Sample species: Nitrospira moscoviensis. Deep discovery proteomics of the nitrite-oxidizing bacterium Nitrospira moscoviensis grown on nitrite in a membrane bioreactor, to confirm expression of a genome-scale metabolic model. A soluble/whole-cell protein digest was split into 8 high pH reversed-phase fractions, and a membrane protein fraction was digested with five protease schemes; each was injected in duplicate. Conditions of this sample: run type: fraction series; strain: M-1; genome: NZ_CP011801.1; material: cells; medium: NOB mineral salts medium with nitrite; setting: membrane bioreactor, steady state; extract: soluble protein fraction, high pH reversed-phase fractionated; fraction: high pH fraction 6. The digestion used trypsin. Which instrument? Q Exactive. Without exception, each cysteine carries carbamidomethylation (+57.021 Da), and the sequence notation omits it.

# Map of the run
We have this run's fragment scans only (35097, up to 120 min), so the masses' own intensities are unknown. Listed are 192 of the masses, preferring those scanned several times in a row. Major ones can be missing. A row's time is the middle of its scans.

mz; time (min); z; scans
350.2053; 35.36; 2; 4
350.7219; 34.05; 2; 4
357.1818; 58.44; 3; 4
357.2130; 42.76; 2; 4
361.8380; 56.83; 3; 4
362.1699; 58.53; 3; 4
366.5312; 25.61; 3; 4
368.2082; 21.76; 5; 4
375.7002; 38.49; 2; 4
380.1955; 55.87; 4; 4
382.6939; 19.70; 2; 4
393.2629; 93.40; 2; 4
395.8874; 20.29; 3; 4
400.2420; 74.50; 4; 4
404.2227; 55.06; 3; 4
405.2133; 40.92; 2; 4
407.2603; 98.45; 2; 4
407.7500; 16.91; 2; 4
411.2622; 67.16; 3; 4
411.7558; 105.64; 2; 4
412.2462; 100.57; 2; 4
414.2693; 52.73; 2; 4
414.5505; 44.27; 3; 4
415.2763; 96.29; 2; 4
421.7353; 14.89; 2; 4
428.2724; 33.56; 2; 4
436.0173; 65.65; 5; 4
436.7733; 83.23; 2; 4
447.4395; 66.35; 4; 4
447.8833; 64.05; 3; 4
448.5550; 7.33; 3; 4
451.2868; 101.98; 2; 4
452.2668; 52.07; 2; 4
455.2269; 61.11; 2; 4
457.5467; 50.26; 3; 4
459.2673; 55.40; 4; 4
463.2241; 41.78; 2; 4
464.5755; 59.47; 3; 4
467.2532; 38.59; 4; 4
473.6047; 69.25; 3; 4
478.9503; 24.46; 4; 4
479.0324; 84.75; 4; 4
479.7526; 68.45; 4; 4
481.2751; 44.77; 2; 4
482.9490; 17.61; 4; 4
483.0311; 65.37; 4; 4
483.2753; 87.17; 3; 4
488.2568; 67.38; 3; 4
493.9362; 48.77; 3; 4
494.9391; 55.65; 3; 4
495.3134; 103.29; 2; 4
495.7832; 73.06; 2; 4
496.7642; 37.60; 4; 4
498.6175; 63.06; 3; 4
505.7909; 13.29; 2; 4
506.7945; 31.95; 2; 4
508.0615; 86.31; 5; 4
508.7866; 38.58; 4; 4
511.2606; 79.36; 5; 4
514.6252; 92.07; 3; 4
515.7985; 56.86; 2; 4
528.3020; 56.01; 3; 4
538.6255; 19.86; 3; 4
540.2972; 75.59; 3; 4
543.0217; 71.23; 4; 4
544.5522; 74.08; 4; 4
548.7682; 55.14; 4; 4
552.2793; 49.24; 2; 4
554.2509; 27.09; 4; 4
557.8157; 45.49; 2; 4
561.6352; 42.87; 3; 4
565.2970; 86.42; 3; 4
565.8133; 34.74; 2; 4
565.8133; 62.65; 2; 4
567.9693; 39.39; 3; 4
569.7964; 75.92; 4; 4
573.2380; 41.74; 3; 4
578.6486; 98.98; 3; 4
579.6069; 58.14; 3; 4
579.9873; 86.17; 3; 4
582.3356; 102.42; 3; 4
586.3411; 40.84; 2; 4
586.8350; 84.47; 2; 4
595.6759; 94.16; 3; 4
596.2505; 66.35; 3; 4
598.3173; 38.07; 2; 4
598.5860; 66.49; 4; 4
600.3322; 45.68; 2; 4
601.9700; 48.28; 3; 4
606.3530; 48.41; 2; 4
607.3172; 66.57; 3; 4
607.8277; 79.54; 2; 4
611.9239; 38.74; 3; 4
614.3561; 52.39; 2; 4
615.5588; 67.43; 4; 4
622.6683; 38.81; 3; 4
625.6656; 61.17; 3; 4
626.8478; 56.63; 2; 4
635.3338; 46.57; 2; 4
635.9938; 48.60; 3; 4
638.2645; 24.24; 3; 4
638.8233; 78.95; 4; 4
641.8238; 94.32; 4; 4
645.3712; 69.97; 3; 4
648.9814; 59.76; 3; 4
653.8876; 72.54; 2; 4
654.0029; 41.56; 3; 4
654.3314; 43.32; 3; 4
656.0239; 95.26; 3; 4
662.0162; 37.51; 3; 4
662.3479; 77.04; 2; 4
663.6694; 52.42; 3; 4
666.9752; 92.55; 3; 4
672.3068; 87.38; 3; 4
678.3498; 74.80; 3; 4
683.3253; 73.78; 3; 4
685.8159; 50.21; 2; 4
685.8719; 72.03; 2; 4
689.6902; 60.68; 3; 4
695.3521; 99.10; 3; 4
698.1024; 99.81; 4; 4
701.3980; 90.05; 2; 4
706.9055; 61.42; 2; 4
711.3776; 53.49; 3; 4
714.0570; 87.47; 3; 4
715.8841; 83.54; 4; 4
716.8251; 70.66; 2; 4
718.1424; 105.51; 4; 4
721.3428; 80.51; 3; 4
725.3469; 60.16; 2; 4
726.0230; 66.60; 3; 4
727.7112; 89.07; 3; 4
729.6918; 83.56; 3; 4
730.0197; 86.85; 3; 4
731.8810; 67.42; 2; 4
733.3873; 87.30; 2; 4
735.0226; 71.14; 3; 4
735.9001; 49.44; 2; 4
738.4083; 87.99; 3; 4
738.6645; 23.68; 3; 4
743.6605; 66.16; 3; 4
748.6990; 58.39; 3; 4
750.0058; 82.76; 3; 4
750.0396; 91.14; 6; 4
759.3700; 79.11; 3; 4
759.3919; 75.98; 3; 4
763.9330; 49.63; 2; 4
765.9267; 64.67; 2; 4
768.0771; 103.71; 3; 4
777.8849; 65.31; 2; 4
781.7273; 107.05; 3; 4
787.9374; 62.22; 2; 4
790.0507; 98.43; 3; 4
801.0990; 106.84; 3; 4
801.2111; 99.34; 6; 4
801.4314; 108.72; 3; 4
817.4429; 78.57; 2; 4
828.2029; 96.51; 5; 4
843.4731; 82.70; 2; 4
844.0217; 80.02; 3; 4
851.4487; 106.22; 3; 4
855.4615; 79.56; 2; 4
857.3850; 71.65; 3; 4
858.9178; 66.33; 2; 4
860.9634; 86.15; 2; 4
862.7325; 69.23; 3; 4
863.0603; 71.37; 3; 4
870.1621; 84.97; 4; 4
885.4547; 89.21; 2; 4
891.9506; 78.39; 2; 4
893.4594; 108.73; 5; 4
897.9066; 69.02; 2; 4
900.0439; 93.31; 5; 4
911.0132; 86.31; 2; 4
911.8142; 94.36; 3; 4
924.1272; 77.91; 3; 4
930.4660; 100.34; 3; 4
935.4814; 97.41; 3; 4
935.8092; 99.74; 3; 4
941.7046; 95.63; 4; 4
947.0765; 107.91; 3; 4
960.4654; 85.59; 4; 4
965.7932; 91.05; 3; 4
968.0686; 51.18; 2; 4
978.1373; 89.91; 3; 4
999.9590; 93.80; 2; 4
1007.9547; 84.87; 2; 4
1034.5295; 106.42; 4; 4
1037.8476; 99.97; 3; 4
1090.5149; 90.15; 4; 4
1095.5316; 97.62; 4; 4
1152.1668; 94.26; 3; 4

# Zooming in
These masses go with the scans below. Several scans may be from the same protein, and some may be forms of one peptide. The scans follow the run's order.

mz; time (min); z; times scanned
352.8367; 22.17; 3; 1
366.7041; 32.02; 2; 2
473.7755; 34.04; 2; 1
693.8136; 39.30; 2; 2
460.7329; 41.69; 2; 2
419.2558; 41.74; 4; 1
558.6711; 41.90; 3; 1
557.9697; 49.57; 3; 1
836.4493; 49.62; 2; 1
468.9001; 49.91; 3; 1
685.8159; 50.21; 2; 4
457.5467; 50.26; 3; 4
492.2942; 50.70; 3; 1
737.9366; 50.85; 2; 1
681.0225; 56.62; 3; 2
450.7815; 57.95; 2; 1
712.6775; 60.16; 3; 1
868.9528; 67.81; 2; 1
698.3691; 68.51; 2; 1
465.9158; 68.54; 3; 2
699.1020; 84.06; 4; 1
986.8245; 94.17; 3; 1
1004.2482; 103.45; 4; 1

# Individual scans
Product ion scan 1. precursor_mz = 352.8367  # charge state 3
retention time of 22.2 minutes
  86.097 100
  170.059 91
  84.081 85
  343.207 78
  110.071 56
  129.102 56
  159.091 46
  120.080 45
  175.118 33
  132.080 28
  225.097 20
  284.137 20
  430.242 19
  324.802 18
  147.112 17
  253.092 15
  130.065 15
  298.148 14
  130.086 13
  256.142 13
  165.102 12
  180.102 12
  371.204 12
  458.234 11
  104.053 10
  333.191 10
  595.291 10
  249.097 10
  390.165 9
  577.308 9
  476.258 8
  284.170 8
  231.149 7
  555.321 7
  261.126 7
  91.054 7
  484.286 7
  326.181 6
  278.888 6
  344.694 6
What it could be:
* WFQHDPAR | 0.99
Peak annotations:
y1 +R: 175.12
y3 +PA: 343.21
y4 +D: 458.23
y5 +H: 595.29
y5^2: 298.15
y3-NH3: 326.18
imm H: 110.07
imm F: 120.08
imm W: 159.09
Further peaks fit a co-eluting peptide: LM(ox)EIALSHK [z=3] - y1 147.11, b2 261.13, y2 284.17, y3 371.20, b3 390.17, y4 484.29, y5 555.32

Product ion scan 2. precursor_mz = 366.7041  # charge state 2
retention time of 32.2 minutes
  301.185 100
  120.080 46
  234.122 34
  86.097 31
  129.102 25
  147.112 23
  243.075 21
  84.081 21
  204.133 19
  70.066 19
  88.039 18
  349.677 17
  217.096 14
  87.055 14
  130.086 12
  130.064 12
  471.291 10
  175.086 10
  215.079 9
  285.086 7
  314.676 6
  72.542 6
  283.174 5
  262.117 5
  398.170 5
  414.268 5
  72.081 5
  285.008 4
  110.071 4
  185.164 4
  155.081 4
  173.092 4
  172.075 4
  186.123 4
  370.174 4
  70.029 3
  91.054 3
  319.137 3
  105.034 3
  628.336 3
What it could be:
* NFGLPGK | 0.99
Peak annotations:
y1 +K: 147.11
y2 +G: 204.13
y3 +P: 301.19
y4 +L: 414.27
y5 +G: 471.29
b2 +NF: 262.12
b3 +G: 319.14
y1-H2O: 129.10
y1-NH3: 130.09
y2-H2O: 186.12
y3-H2O: 283.17
a1: 87.06
a2: 234.12
int. PG: 155.08
imm P: 70.07
imm K-NH3: 84.08
imm L/I: 86.10
imm F: 120.08

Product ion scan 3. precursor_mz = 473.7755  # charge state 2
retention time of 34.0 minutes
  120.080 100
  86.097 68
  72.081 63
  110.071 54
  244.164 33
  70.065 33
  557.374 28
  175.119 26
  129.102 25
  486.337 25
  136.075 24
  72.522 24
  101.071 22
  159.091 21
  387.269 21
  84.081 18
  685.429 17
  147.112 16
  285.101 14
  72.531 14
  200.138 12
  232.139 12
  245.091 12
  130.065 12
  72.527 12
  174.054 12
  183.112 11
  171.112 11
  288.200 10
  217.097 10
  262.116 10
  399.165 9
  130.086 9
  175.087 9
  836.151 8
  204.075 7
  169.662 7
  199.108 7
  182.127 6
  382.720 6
What it could be:
* FNQAVVLR | 0.99
Peak annotations:
y1 +R: 175.12
y2 +L: 288.20
y3 +V: 387.27
y4 +V: 486.34
y5 +A: 557.37
y6 +Q: 685.43
b2 +FN: 262.12
b2-NH3: 245.09
int. AV: 171.11
imm V: 72.08
imm L/I: 86.10
imm Q: 101.07
imm F: 120.08

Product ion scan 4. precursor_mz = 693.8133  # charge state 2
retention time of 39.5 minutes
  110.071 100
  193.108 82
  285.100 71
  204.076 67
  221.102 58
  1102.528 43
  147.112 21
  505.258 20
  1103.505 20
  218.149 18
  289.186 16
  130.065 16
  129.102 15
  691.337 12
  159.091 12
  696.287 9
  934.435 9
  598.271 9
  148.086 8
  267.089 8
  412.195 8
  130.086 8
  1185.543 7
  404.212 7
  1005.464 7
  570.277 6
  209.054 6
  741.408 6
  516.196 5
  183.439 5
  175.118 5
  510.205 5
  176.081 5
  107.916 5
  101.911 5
What it could be:
* HM(ox)PAGWWTDAAK | 0.99
Peak annotations:
y1 +K: 147.11
y2 +A: 218.15
y3 +A: 289.19
y4 +D: 404.21
y5 +T: 505.26
y6 +W: 691.34
y8 +GW: 934.44
y9 +A: 1005.46
y10 +P: 1102.53
b2 +HM(ox): 285.10
b5 +PAG: 510.21
b6 +W: 696.29
y1-H2O: 129.10
y1-NH3: 130.09
b2-CH4SO: 221.10
b2-H2O: 267.09
int. PAGW: 412.20
int. PAGWW: 598.27
imm H: 110.07
imm W: 159.09

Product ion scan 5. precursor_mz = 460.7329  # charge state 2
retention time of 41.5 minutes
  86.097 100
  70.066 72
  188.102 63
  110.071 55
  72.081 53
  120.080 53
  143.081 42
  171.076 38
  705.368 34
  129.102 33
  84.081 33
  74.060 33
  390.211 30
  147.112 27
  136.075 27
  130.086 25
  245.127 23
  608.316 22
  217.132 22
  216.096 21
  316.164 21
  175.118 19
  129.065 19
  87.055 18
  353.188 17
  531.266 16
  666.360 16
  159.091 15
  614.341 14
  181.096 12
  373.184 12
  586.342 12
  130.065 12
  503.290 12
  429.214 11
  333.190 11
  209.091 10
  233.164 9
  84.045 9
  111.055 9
What it could be:
* NTPFAGWK | 0.99
Peak annotations:
y1 +K: 147.11
y2 +W: 333.19
y3 +G: 390.21
y5 +FA: 608.32
y6 +P: 705.37
y6^2: 353.19
b2 +NT: 216.10
y1-H2O: 129.10
y1-NH3: 130.09
y2-NH3: 316.16
y3-NH3: 373.18
a1: 87.06
a2: 188.10
int. AG: 129.07
int. PF-CO: 217.13
int. PF: 245.13
imm P: 70.07
imm T: 74.06
imm K-NH3: 84.08
imm F: 120.08
imm W: 159.09

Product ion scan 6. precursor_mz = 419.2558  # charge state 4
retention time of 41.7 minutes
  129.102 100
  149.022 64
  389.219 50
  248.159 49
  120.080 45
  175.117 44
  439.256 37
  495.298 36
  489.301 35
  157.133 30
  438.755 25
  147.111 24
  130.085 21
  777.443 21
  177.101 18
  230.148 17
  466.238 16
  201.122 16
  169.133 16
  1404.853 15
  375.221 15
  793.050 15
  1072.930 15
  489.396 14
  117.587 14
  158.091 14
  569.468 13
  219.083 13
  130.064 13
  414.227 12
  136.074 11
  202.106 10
What it could be:
* AKQAGLAHVLPVGAITK | 0.90
Peak annotations:
y1 +K: 147.11
y2 +T: 248.16
y5 +GAI: 489.30
b8: 777.44
b8^2: 389.22
b9^2 +V: 438.76
b10^2 +L: 495.30
y1-H2O: 129.10
y1-NH3: 130.09
y2-H2O: 230.15

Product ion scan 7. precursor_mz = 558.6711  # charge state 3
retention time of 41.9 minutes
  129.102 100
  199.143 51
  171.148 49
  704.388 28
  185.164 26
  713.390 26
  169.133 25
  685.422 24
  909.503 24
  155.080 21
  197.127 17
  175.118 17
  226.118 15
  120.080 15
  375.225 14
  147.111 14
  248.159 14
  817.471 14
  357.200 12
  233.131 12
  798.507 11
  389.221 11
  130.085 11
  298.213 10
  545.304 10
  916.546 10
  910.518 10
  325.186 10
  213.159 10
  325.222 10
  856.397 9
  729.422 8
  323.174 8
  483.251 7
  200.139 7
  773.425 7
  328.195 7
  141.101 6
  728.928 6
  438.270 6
The same neutral mass as scan 6, at another charge and at about the same time. The peaks in common include scan 6's b8^2, y1 and y2.
What it could be:
* AKQAGLAHVLPVGAITK | 0.90
Peak annotations:
y1 +K: 147.11
y2 +T: 248.16
y7: 685.42
y8 +L: 798.51
b2 +AK: 200.14
b3 +Q: 328.20
b8^2: 389.22
y1-H2O: 129.10
y1-NH3: 130.09
y15-H2O^2: 728.93
y15-NH3^2: 729.42
Further peaks fit a co-eluting peptide: VVVIGATGTIGK [z=2] - b2 199.14, b3 298.21, y8 704.39, y9 817.47, y10 916.55

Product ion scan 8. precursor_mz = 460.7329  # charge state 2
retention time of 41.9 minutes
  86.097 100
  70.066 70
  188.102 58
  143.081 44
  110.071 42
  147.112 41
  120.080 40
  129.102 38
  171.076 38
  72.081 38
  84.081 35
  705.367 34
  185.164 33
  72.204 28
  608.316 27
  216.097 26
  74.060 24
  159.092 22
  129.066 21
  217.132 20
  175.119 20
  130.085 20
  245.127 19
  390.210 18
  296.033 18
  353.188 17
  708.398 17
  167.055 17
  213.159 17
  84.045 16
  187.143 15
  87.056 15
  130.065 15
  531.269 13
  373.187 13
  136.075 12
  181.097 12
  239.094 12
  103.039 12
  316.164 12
The same precursor as scan 5 and at about the same time. The peaks in common include that scan's b2, y1, y3, y5, y6 and y6^2.
What it could be:
* NTPFAGWK | 0.99
Peak annotations:
y1 +K: 147.11
y3 +GW: 390.21
y5 +FA: 608.32
y6 +P: 705.37
y6^2: 353.19
b2 +NT: 216.10
y1-H2O: 129.10
y1-NH3: 130.09
y2-NH3: 316.16
y3-NH3: 373.19
a1: 87.06
a2: 188.10
imm P: 70.07
imm T: 74.06
imm K-NH3: 84.08
imm F: 120.08
imm W: 159.09

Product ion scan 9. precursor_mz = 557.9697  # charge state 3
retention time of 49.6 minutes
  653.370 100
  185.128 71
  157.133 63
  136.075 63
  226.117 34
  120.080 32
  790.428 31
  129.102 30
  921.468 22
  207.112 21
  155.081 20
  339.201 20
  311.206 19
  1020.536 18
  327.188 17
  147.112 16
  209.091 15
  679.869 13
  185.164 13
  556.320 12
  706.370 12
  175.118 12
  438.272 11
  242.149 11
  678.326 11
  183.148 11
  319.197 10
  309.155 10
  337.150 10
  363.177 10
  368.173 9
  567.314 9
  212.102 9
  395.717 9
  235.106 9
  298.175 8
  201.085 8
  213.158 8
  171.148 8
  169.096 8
What it could be:
* LAEPGAIVMHPGPINR | 0.99
Peak annotations:
y1 +R: 175.12
y5: 556.32
y6 +P: 653.37
y6^2: 327.19
y7 +H: 790.43
y7^2: 395.72
y8 +M: 921.47
y9 +V: 1020.54
y10^2 +I: 567.31
y13^2 +PGA: 679.87
b2 +LA: 185.13
a2: 157.13
int. PG: 155.08
int. IV-CO: 185.16
int. AE: 201.09
int. IV: 213.16
int. PGA: 226.12
int. GAI: 242.15
int. PGAI: 339.20
int. VMH: 368.17
int. PGAIV: 438.27

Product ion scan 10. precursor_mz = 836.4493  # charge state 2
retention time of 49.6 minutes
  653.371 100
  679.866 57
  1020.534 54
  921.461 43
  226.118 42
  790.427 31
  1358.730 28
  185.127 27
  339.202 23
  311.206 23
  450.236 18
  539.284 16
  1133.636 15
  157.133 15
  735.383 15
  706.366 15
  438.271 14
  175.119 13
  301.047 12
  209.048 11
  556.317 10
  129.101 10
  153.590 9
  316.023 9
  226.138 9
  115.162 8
The same neutral mass as scan 9, in a different charge state and at about the same time. Shared peaks include scan 9's b2, y1, y5, y6, y7, y8, y9 and y13^2.
What it could be:
* LAEPGAIVMHPGPINR | 0.99
Peak annotations:
y1 +R: 175.12
y5: 556.32
y6 +P: 653.37
y7 +H: 790.43
y8 +M: 921.46
y9 +V: 1020.53
y10 +I: 1133.64
y13 +PGA: 1358.73
y13^2: 679.87
b2 +LA: 185.13
b6: 539.28
y14-H2O^2: 735.38
b5-H2O: 450.24
a2: 157.13
int. PGA: 226.12
int. PGAI: 339.20
int. PGAIV: 438.27

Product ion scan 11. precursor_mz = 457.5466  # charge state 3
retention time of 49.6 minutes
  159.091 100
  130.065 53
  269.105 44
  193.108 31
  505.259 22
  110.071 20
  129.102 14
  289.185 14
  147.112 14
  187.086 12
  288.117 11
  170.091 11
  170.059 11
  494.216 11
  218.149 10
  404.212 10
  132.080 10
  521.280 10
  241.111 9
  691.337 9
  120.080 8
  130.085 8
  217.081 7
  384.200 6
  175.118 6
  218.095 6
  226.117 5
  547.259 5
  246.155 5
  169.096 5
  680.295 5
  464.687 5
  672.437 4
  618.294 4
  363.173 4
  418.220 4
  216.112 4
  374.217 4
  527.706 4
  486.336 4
Against scan 4, the neutral mass is about 15.99 Da lighter. The peaks in common include that scan's y1, y2, y3, y4, y5 and y6. Shifted by that mass: scan 4's b2 to 269.11, b5 to 494.22, b6 to 680.30.
What it could be:
* HMPAGWWTDAAK | 0.99
Peak annotations:
y1 +K: 147.11
y2 +A: 218.15
y3 +A: 289.19
y4 +D: 404.21
y5 +T: 505.26
y6 +W: 691.34
b2 +HM: 269.11
b5 +PAG: 494.22
b6 +W: 680.30
y1-H2O: 129.10
y1-NH3: 130.09
a2: 241.11
int. PA: 169.10
int. TD: 217.08
int. PAG: 226.12
int. TDA: 288.12
imm H: 110.07
imm W: 159.09

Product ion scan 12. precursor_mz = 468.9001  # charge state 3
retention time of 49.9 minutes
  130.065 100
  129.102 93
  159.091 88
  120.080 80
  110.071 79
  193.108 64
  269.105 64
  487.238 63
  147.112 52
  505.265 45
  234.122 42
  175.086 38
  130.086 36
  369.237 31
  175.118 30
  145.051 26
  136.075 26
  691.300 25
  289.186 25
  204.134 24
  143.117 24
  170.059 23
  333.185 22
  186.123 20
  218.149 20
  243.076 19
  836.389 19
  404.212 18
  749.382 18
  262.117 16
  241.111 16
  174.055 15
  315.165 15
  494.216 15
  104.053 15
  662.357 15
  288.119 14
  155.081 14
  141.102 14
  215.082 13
Compared with scan 2, this peptide measures about 672.28 Da heavier. The peaks in common include scan 2's b2, y1 and y2.
What it could be:
* NFGLPGKGWDEGK | 0.90
Peak annotations:
y1 +K: 147.11
y2 +G: 204.13
y6: 691.30
y9^2 +PGK: 487.24
b2 +NF: 262.12
y1-H2O: 129.10
y1-NH3: 130.09
y2-H2O: 186.12
y3-H2O: 315.17
a2: 234.12
imm F: 120.08
imm W: 159.09

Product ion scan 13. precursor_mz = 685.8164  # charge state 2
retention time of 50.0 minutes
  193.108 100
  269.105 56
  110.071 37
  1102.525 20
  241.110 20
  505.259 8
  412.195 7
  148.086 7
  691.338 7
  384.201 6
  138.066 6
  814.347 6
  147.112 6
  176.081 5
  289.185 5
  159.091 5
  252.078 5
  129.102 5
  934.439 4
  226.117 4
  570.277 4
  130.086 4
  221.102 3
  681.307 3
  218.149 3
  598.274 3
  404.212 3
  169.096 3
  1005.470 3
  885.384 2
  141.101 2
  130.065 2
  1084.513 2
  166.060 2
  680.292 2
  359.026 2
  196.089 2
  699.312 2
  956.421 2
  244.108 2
The same neutral mass as scan 11, in a different charge state and at about the same time. The peaks in common include scan 11's b2, b6, y1, y2, y3, y4, y5 and y6.
What it could be:
* HMPAGWWTDAAK | 0.99
Peak annotations:
y1 +K: 147.11
y2 +A: 218.15
y3 +A: 289.19
y4 +D: 404.21
y5 +T: 505.26
y6 +W: 691.34
y8 +GW: 934.44
y9 +A: 1005.47
y10 +P: 1102.53
b2 +HM: 269.11
b6: 680.29
y1-H2O: 129.10
y1-NH3: 130.09
y10-H2O: 1084.51
a2: 241.11
int. PA-CO: 141.10
int. PA: 169.10
int. PAG: 226.12
int. GW: 244.11
int. PAGW: 412.20
int. PAGWW: 598.27
imm H: 110.07
imm W: 159.09

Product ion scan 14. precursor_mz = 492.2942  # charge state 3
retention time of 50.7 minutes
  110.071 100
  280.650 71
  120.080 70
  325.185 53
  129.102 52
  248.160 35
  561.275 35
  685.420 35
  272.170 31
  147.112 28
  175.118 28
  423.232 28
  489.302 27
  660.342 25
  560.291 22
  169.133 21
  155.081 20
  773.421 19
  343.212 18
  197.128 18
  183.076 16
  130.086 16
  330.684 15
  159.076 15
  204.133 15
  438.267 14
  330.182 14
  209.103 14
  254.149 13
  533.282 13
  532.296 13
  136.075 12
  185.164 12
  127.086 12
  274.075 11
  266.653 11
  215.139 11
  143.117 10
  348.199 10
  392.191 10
Compared with scan 7, the neutral mass is about 199.13 Da lighter. Shared peaks include that scan's y1, y2 and y7.
What it could be:
* QAGLAHVLPVGAITK | 0.90
Peak annotations:
y1 +K: 147.11
y2 +T: 248.16
y5 +GAI: 489.30
y7 +PV: 685.42
y7^2: 343.21
y1-H2O: 129.10
y1-NH3: 130.09
b2-NH3: 183.08
b5-H2O: 423.23
b6-H2O: 560.29
b6-NH3: 561.28
b6-H2O^2: 280.65
b7-NH3: 660.34
b7-H2O^2: 330.18
b8-NH3: 773.42
int. PV-CO: 169.13
int. PV: 197.13
int. AH: 209.10
int. IT: 215.14
int. PVG: 254.15
int. PVGA: 325.19
int. PVGAI: 438.27
imm H: 110.07

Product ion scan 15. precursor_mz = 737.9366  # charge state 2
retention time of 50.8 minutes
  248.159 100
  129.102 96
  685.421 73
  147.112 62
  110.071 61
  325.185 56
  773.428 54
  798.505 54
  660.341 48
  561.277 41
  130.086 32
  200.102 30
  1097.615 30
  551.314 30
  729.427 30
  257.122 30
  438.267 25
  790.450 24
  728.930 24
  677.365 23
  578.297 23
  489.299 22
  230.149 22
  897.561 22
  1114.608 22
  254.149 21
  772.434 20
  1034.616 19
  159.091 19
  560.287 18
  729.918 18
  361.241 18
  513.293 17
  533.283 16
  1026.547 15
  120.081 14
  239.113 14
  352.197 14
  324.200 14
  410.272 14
Same neutral mass as scan 14, at another charge and at about the same time. Recurring here: scan 14's y1, y2, y5 and y7.
What it could be:
* QAGLAHVLPVGAITK | 0.99
Peak annotations:
y1 +K: 147.11
y2 +T: 248.16
y3 +I: 361.24
y5 +GA: 489.30
y7 +PV: 685.42
y8 +L: 798.51
y9 +V: 897.56
y10 +H: 1034.62
b2 +QA: 200.10
b3 +G: 257.12
b6 +LAH: 578.30
b7 +V: 677.37
b8 +L: 790.45
b12: 1114.61
y1-H2O: 129.10
y1-NH3: 130.09
y2-H2O: 230.15
b3-H2O: 239.11
b4-H2O: 352.20
b6-H2O: 560.29
b6-NH3: 561.28
b7-NH3: 660.34
b8-H2O: 772.43
b8-NH3: 773.43
b11-NH3: 1026.55
b11-H2O^2: 513.29
b12-NH3: 1097.62
prec-H2O^2: 728.93
prec-NH3^2: 729.43
int. PVG: 254.15
int. PVGA: 325.19
int. PVGAI: 438.27
imm H: 110.07

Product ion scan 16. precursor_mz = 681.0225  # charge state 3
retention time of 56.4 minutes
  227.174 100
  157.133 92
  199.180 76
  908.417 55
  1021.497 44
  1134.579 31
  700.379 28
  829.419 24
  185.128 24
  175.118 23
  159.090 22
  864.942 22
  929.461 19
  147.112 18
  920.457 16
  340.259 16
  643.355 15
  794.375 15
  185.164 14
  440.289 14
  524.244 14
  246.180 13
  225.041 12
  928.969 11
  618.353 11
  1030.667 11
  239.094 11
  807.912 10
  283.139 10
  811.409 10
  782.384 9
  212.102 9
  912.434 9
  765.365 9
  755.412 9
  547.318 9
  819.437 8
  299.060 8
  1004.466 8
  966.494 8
What it could be:
* AIQNTRPGQFVEGPGGWVK | 0.99
Peak annotations:
y1 +K: 147.11
y2 +V: 246.18
y6: 643.36
y7 +G: 700.38
y8 +E: 829.42
y15^2: 807.91
y16^2 +N: 864.94
y17^2 +Q: 928.97
b2 +AI: 185.13
y8-H2O: 811.41
y17-NH3^2: 920.46
a2: 157.13
int. GPG: 212.10
int. PGQ: 283.14
imm W: 159.09
Further peaks fit a co-eluting peptide: ILIINNGVYGER [z=2] - y1 175.12, b2 227.17, b3 340.26, y4 524.24, y7 794.38, y8 908.42, y9 1021.50, y10 1134.58

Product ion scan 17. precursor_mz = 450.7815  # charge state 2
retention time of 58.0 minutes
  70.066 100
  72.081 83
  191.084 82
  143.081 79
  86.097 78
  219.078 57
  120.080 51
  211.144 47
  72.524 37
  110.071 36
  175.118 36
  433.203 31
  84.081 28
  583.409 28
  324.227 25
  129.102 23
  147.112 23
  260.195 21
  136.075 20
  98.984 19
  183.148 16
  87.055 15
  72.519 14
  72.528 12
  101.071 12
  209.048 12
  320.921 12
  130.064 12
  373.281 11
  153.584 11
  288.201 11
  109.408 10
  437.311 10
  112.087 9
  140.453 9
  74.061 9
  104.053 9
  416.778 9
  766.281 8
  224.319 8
What it could be:
* SMVPLILK | 0.98
Peak annotations:
y1 +K: 147.11
y2 +L: 260.20
y3 +I: 373.28
y5 +PL: 583.41
b2 +SM: 219.08
y1-H2O: 129.10
a2: 191.08
int. PL-CO: 183.15
int. PL: 211.14
int. PLI: 324.23
int. PLIL: 437.31
imm P: 70.07
imm V: 72.08
imm K-NH3: 84.08
imm L/I: 86.10
imm M: 104.05

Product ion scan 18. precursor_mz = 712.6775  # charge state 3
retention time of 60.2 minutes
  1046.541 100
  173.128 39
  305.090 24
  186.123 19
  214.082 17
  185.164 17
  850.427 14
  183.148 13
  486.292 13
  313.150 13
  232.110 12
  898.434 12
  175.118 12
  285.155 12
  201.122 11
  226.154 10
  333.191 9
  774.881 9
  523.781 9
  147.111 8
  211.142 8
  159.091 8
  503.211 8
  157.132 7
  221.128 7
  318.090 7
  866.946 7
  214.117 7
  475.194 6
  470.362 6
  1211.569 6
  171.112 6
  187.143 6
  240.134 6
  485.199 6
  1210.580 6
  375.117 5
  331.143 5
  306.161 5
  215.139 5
What it could be:
* SGCVAISDDGKPVMNSLVMR | 0.90
Peak annotations:
y1 +R: 175.12
y2 +M: 306.16
y7: 850.43
y9 +PV: 1046.54
y9^2: 523.78
y14^2: 774.88
y16^2 +AI: 866.95
b3 +SGC: 305.09
b5 +VA: 475.19
int. SDD: 318.09
int. CVA: 331.14
int. SDDG: 375.12

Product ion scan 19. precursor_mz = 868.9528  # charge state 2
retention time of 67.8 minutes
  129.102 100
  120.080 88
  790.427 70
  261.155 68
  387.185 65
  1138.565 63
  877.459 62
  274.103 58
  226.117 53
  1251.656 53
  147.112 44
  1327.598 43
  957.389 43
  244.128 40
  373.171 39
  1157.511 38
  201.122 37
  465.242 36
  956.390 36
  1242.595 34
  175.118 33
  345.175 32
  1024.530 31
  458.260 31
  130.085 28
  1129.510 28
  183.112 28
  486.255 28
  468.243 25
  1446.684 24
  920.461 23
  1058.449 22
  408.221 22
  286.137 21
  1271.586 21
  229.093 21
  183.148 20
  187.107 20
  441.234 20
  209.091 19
What it could be:
* LSADVINFSPSSSSVVK | 0.99
Peak annotations:
y1 +K: 147.11
y8: 790.43
y9 +S: 877.46
y10 +F: 1024.53
y11 +N: 1138.57
y12 +I: 1251.66
b2 +LS: 201.12
b4 +AD: 387.19
b5 +V: 486.26
y1-H2O: 129.10
y1-NH3: 130.09
b2-H2O: 183.11
b5-H2O: 468.24
a5: 458.26
int. SAD: 274.10
int. ADV: 286.14
int. SADV: 373.17
imm F: 120.08

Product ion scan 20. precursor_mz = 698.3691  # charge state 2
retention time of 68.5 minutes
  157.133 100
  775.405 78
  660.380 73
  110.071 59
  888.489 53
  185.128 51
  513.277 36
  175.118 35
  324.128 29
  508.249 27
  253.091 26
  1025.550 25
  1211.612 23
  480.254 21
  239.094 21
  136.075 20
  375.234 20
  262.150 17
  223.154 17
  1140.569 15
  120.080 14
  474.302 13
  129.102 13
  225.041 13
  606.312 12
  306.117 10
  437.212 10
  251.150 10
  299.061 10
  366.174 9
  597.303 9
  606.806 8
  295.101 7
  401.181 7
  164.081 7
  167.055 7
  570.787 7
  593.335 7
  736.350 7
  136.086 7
What it could be:
* AIADHIDWVLSR | 0.99
Peak annotations:
y1 +R: 175.12
y2 +S: 262.15
y3 +L: 375.23
y4 +V: 474.30
y5 +W: 660.38
y6 +D: 775.41
y7 +I: 888.49
y8 +H: 1025.55
y8^2: 513.28
y9 +D: 1140.57
y9^2: 570.79
y10 +A: 1211.61
y10^2: 606.31
b2 +AI: 185.13
b5 +ADH: 508.25
y10-H2O^2: 597.30
a2: 157.13
a5: 480.25
int. HI-CO: 223.15
int. HI: 251.15
int. DH: 253.09
int. ADH: 324.13
int. DHI: 366.17
int. DWV: 401.18
int. IADH: 437.21
imm H: 110.07

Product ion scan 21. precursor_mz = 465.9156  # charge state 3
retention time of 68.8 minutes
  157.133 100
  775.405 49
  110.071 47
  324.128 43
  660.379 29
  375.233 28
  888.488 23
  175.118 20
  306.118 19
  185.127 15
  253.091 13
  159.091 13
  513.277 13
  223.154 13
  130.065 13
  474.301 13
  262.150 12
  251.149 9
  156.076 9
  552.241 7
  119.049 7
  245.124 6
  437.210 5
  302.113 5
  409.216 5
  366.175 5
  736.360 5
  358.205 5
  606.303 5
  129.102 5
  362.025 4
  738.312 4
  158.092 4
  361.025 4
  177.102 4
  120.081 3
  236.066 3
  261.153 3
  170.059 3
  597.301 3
The same neutral mass as scan 20, in a different charge state and at about the same time. The peaks in common include that scan's y2, y3, y4, y5, y6, y7, y8^2 and y10^2.
What it could be:
* AIADHIDWVLSR | 0.99
Peak annotations:
y1 +R: 175.12
y2 +S: 262.15
y3 +L: 375.23
y4 +V: 474.30
y5 +W: 660.38
y6 +D: 775.41
y7 +I: 888.49
y8^2 +H: 513.28
y10^2 +AD: 606.30
b2 +AI: 185.13
b7: 736.36
y1-NH3: 158.09
y2-NH3: 245.12
y3-NH3: 358.21
y10-H2O^2: 597.30
a2: 157.13
int. HI-CO: 223.15
int. HI: 251.15
int. DH: 253.09
int. DW: 302.11
int. ADH: 324.13
int. DHI: 366.18
int. IADH: 437.21
imm H: 110.07
imm W: 159.09

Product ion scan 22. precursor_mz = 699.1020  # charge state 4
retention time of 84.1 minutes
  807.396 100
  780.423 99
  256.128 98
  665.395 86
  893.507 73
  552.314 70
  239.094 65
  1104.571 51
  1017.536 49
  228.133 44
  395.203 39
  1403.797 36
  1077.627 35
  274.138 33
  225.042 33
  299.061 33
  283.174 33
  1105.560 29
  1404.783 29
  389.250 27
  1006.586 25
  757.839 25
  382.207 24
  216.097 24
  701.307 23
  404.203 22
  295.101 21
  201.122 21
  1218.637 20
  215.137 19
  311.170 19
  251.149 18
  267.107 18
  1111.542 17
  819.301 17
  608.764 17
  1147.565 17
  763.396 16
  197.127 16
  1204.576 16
What it could be:
* SSVINAGDGWHEHPTQALLDLYTIR | 0.90
Peak annotations:
y3 +TIR: 389.25
y4 +Y: 552.31
y5 +L: 665.40
y6 +D: 780.42
y7 +L: 893.51
y8 +L: 1006.59
y9 +A: 1077.63
y12 +PTQ: 1403.80
y19^2: 1111.54
b3 +SSV: 274.14
y6-NH3: 763.40
y6-NH3^2: 382.21
b3-H2O: 256.13
int. TI-H2O: 197.13
int. TI: 215.14
int. IN: 228.13
int. HE: 267.11
Further peaks fit a co-eluting peptide: GGTLAVAGIHLSPIPSLDYGR [z=3] - b3 216.10, y3 395.20, y7 807.40, y9 1017.54, y10 1104.57

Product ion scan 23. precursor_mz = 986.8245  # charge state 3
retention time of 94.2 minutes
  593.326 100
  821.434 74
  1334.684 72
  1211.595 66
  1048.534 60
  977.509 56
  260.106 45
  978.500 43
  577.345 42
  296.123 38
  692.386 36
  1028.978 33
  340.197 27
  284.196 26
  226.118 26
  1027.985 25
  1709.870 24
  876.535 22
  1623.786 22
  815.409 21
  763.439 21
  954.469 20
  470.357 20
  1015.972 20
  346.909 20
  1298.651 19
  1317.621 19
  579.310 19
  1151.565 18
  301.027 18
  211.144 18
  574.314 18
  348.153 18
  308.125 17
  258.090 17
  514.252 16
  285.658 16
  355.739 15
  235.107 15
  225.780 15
What it could be: no confident match

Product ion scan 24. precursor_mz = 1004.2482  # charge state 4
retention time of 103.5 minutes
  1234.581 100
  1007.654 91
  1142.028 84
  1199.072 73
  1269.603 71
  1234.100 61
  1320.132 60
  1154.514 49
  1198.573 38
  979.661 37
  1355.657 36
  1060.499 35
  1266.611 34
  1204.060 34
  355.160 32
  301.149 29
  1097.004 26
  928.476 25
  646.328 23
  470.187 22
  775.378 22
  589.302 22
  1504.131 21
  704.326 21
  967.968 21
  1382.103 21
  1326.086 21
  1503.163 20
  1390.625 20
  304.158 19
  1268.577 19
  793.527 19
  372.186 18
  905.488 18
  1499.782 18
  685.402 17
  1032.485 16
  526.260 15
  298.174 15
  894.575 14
What it could be:
* TLTVLRPIIPEQDEVDEEEQEFERDLIESWTPR via the M+2 peak | 0.90
Peak annotations:
y5: 646.33
y6 +E: 775.38
y15^2: 967.97
y16^2 +E: 1032.49
y17^2 +E: 1097.00
y18^2 +D: 1154.51
y19^2 +V: 1204.06
y20^2 +E: 1268.58
y21^2 +D: 1326.09
y24^2 +PEQ: 1503.16
y31^3: 1266.61
b8: 894.58
b9 +I: 1007.65
b3-H2O: 298.17
a9: 979.66
int. PEQ: 355.16
int. PEQD: 470.19

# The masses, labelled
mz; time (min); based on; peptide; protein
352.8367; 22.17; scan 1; WFQHDPAR; Uroporphyrin-III C-methyltransferase (A0A0K2GBW9)
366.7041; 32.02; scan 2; NFGLPGK; Putative Cytochrome c (A0A0K2G980)
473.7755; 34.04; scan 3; FNQAVVLR; Uroporphyrin-III C-methyltransferase (A0A0K2GBW9)
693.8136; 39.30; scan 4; HM(ox)PAGWWTDAAK; Putative Cytochrome c (A0A0K2G980)
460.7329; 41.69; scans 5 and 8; NTPFAGWK; pyrC
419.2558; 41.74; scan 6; AKQAGLAHVLPVGAITK; pyrC
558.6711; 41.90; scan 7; AKQAGLAHVLPVGAITK; pyrC
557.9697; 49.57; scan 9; LAEPGAIVMHPGPINR; pyrB
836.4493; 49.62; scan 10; LAEPGAIVMHPGPINR; pyrB
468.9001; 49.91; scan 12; NFGLPGKGWDEGK; Putative Cytochrome c (A0A0K2G980)
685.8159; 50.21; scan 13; HMPAGWWTDAAK; Putative Cytochrome c (A0A0K2G980)
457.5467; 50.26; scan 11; HMPAGWWTDAAK; Putative Cytochrome c (A0A0K2G980)
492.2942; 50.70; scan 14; QAGLAHVLPVGAITK; pyrC
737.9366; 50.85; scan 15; QAGLAHVLPVGAITK; pyrC
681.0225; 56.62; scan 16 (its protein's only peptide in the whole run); AIQNTRPGQFVEGPGGWVK; DUF1318 domain-containing protein (A0A0K2G9B1) (rests on one peptide)
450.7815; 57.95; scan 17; SMVPLILK; DNA-binding transcriptional regulator, tetR-type (A0A0K2GI50)
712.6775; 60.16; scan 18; SGCVAISDDGKPVMNSLVMR; pyrC
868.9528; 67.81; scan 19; LSADVINFSPSSSSVVK; pyrB
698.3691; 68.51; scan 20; AIADHIDWVLSR; rsfS
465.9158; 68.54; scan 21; AIADHIDWVLSR; rsfS
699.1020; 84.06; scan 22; SSVINAGDGWHEHPTQALLDLYTIR; pyrB
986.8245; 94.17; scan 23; no label; -
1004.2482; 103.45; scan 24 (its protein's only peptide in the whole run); TLTVLRPIIPEQDEVDEEEQEFERDLIESWTPR via the M+2 peak; Uncharacterized protein (A0A0K2GES0) (rests on one peptide)

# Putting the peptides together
- Scans 1 and 3: 2 peptides of Uroporphyrin-III C-methyltransferase (NITMOv2_2023, A0A0K2GBW9). These scans cover residues 53-60 and 102-109 of its 124 residues.
- Scans 2, 4, 11, 12 and 13: 3 peptides of Putative Cytochrome c (NITMOv2_0731, A0A0K2G980). These scans cover residues 48-59 and 143-155 of its 182 residues.
- Scans 5, 6, 7, 8, 14, 15 and 18: 4 peptides of Dihydroorotase (pyrC, A0A0K2GFT9). These scans cover residues 112-128, 144-163 and 398-405 of its 428 residues.
- Scans 9, 10, 19 and 22: 3 peptides of Aspartate carbamoyltransferase (pyrB, A0A0K2GFI1). These scans cover residues 70-86, 124-148 and 253-268 of its 306 residues.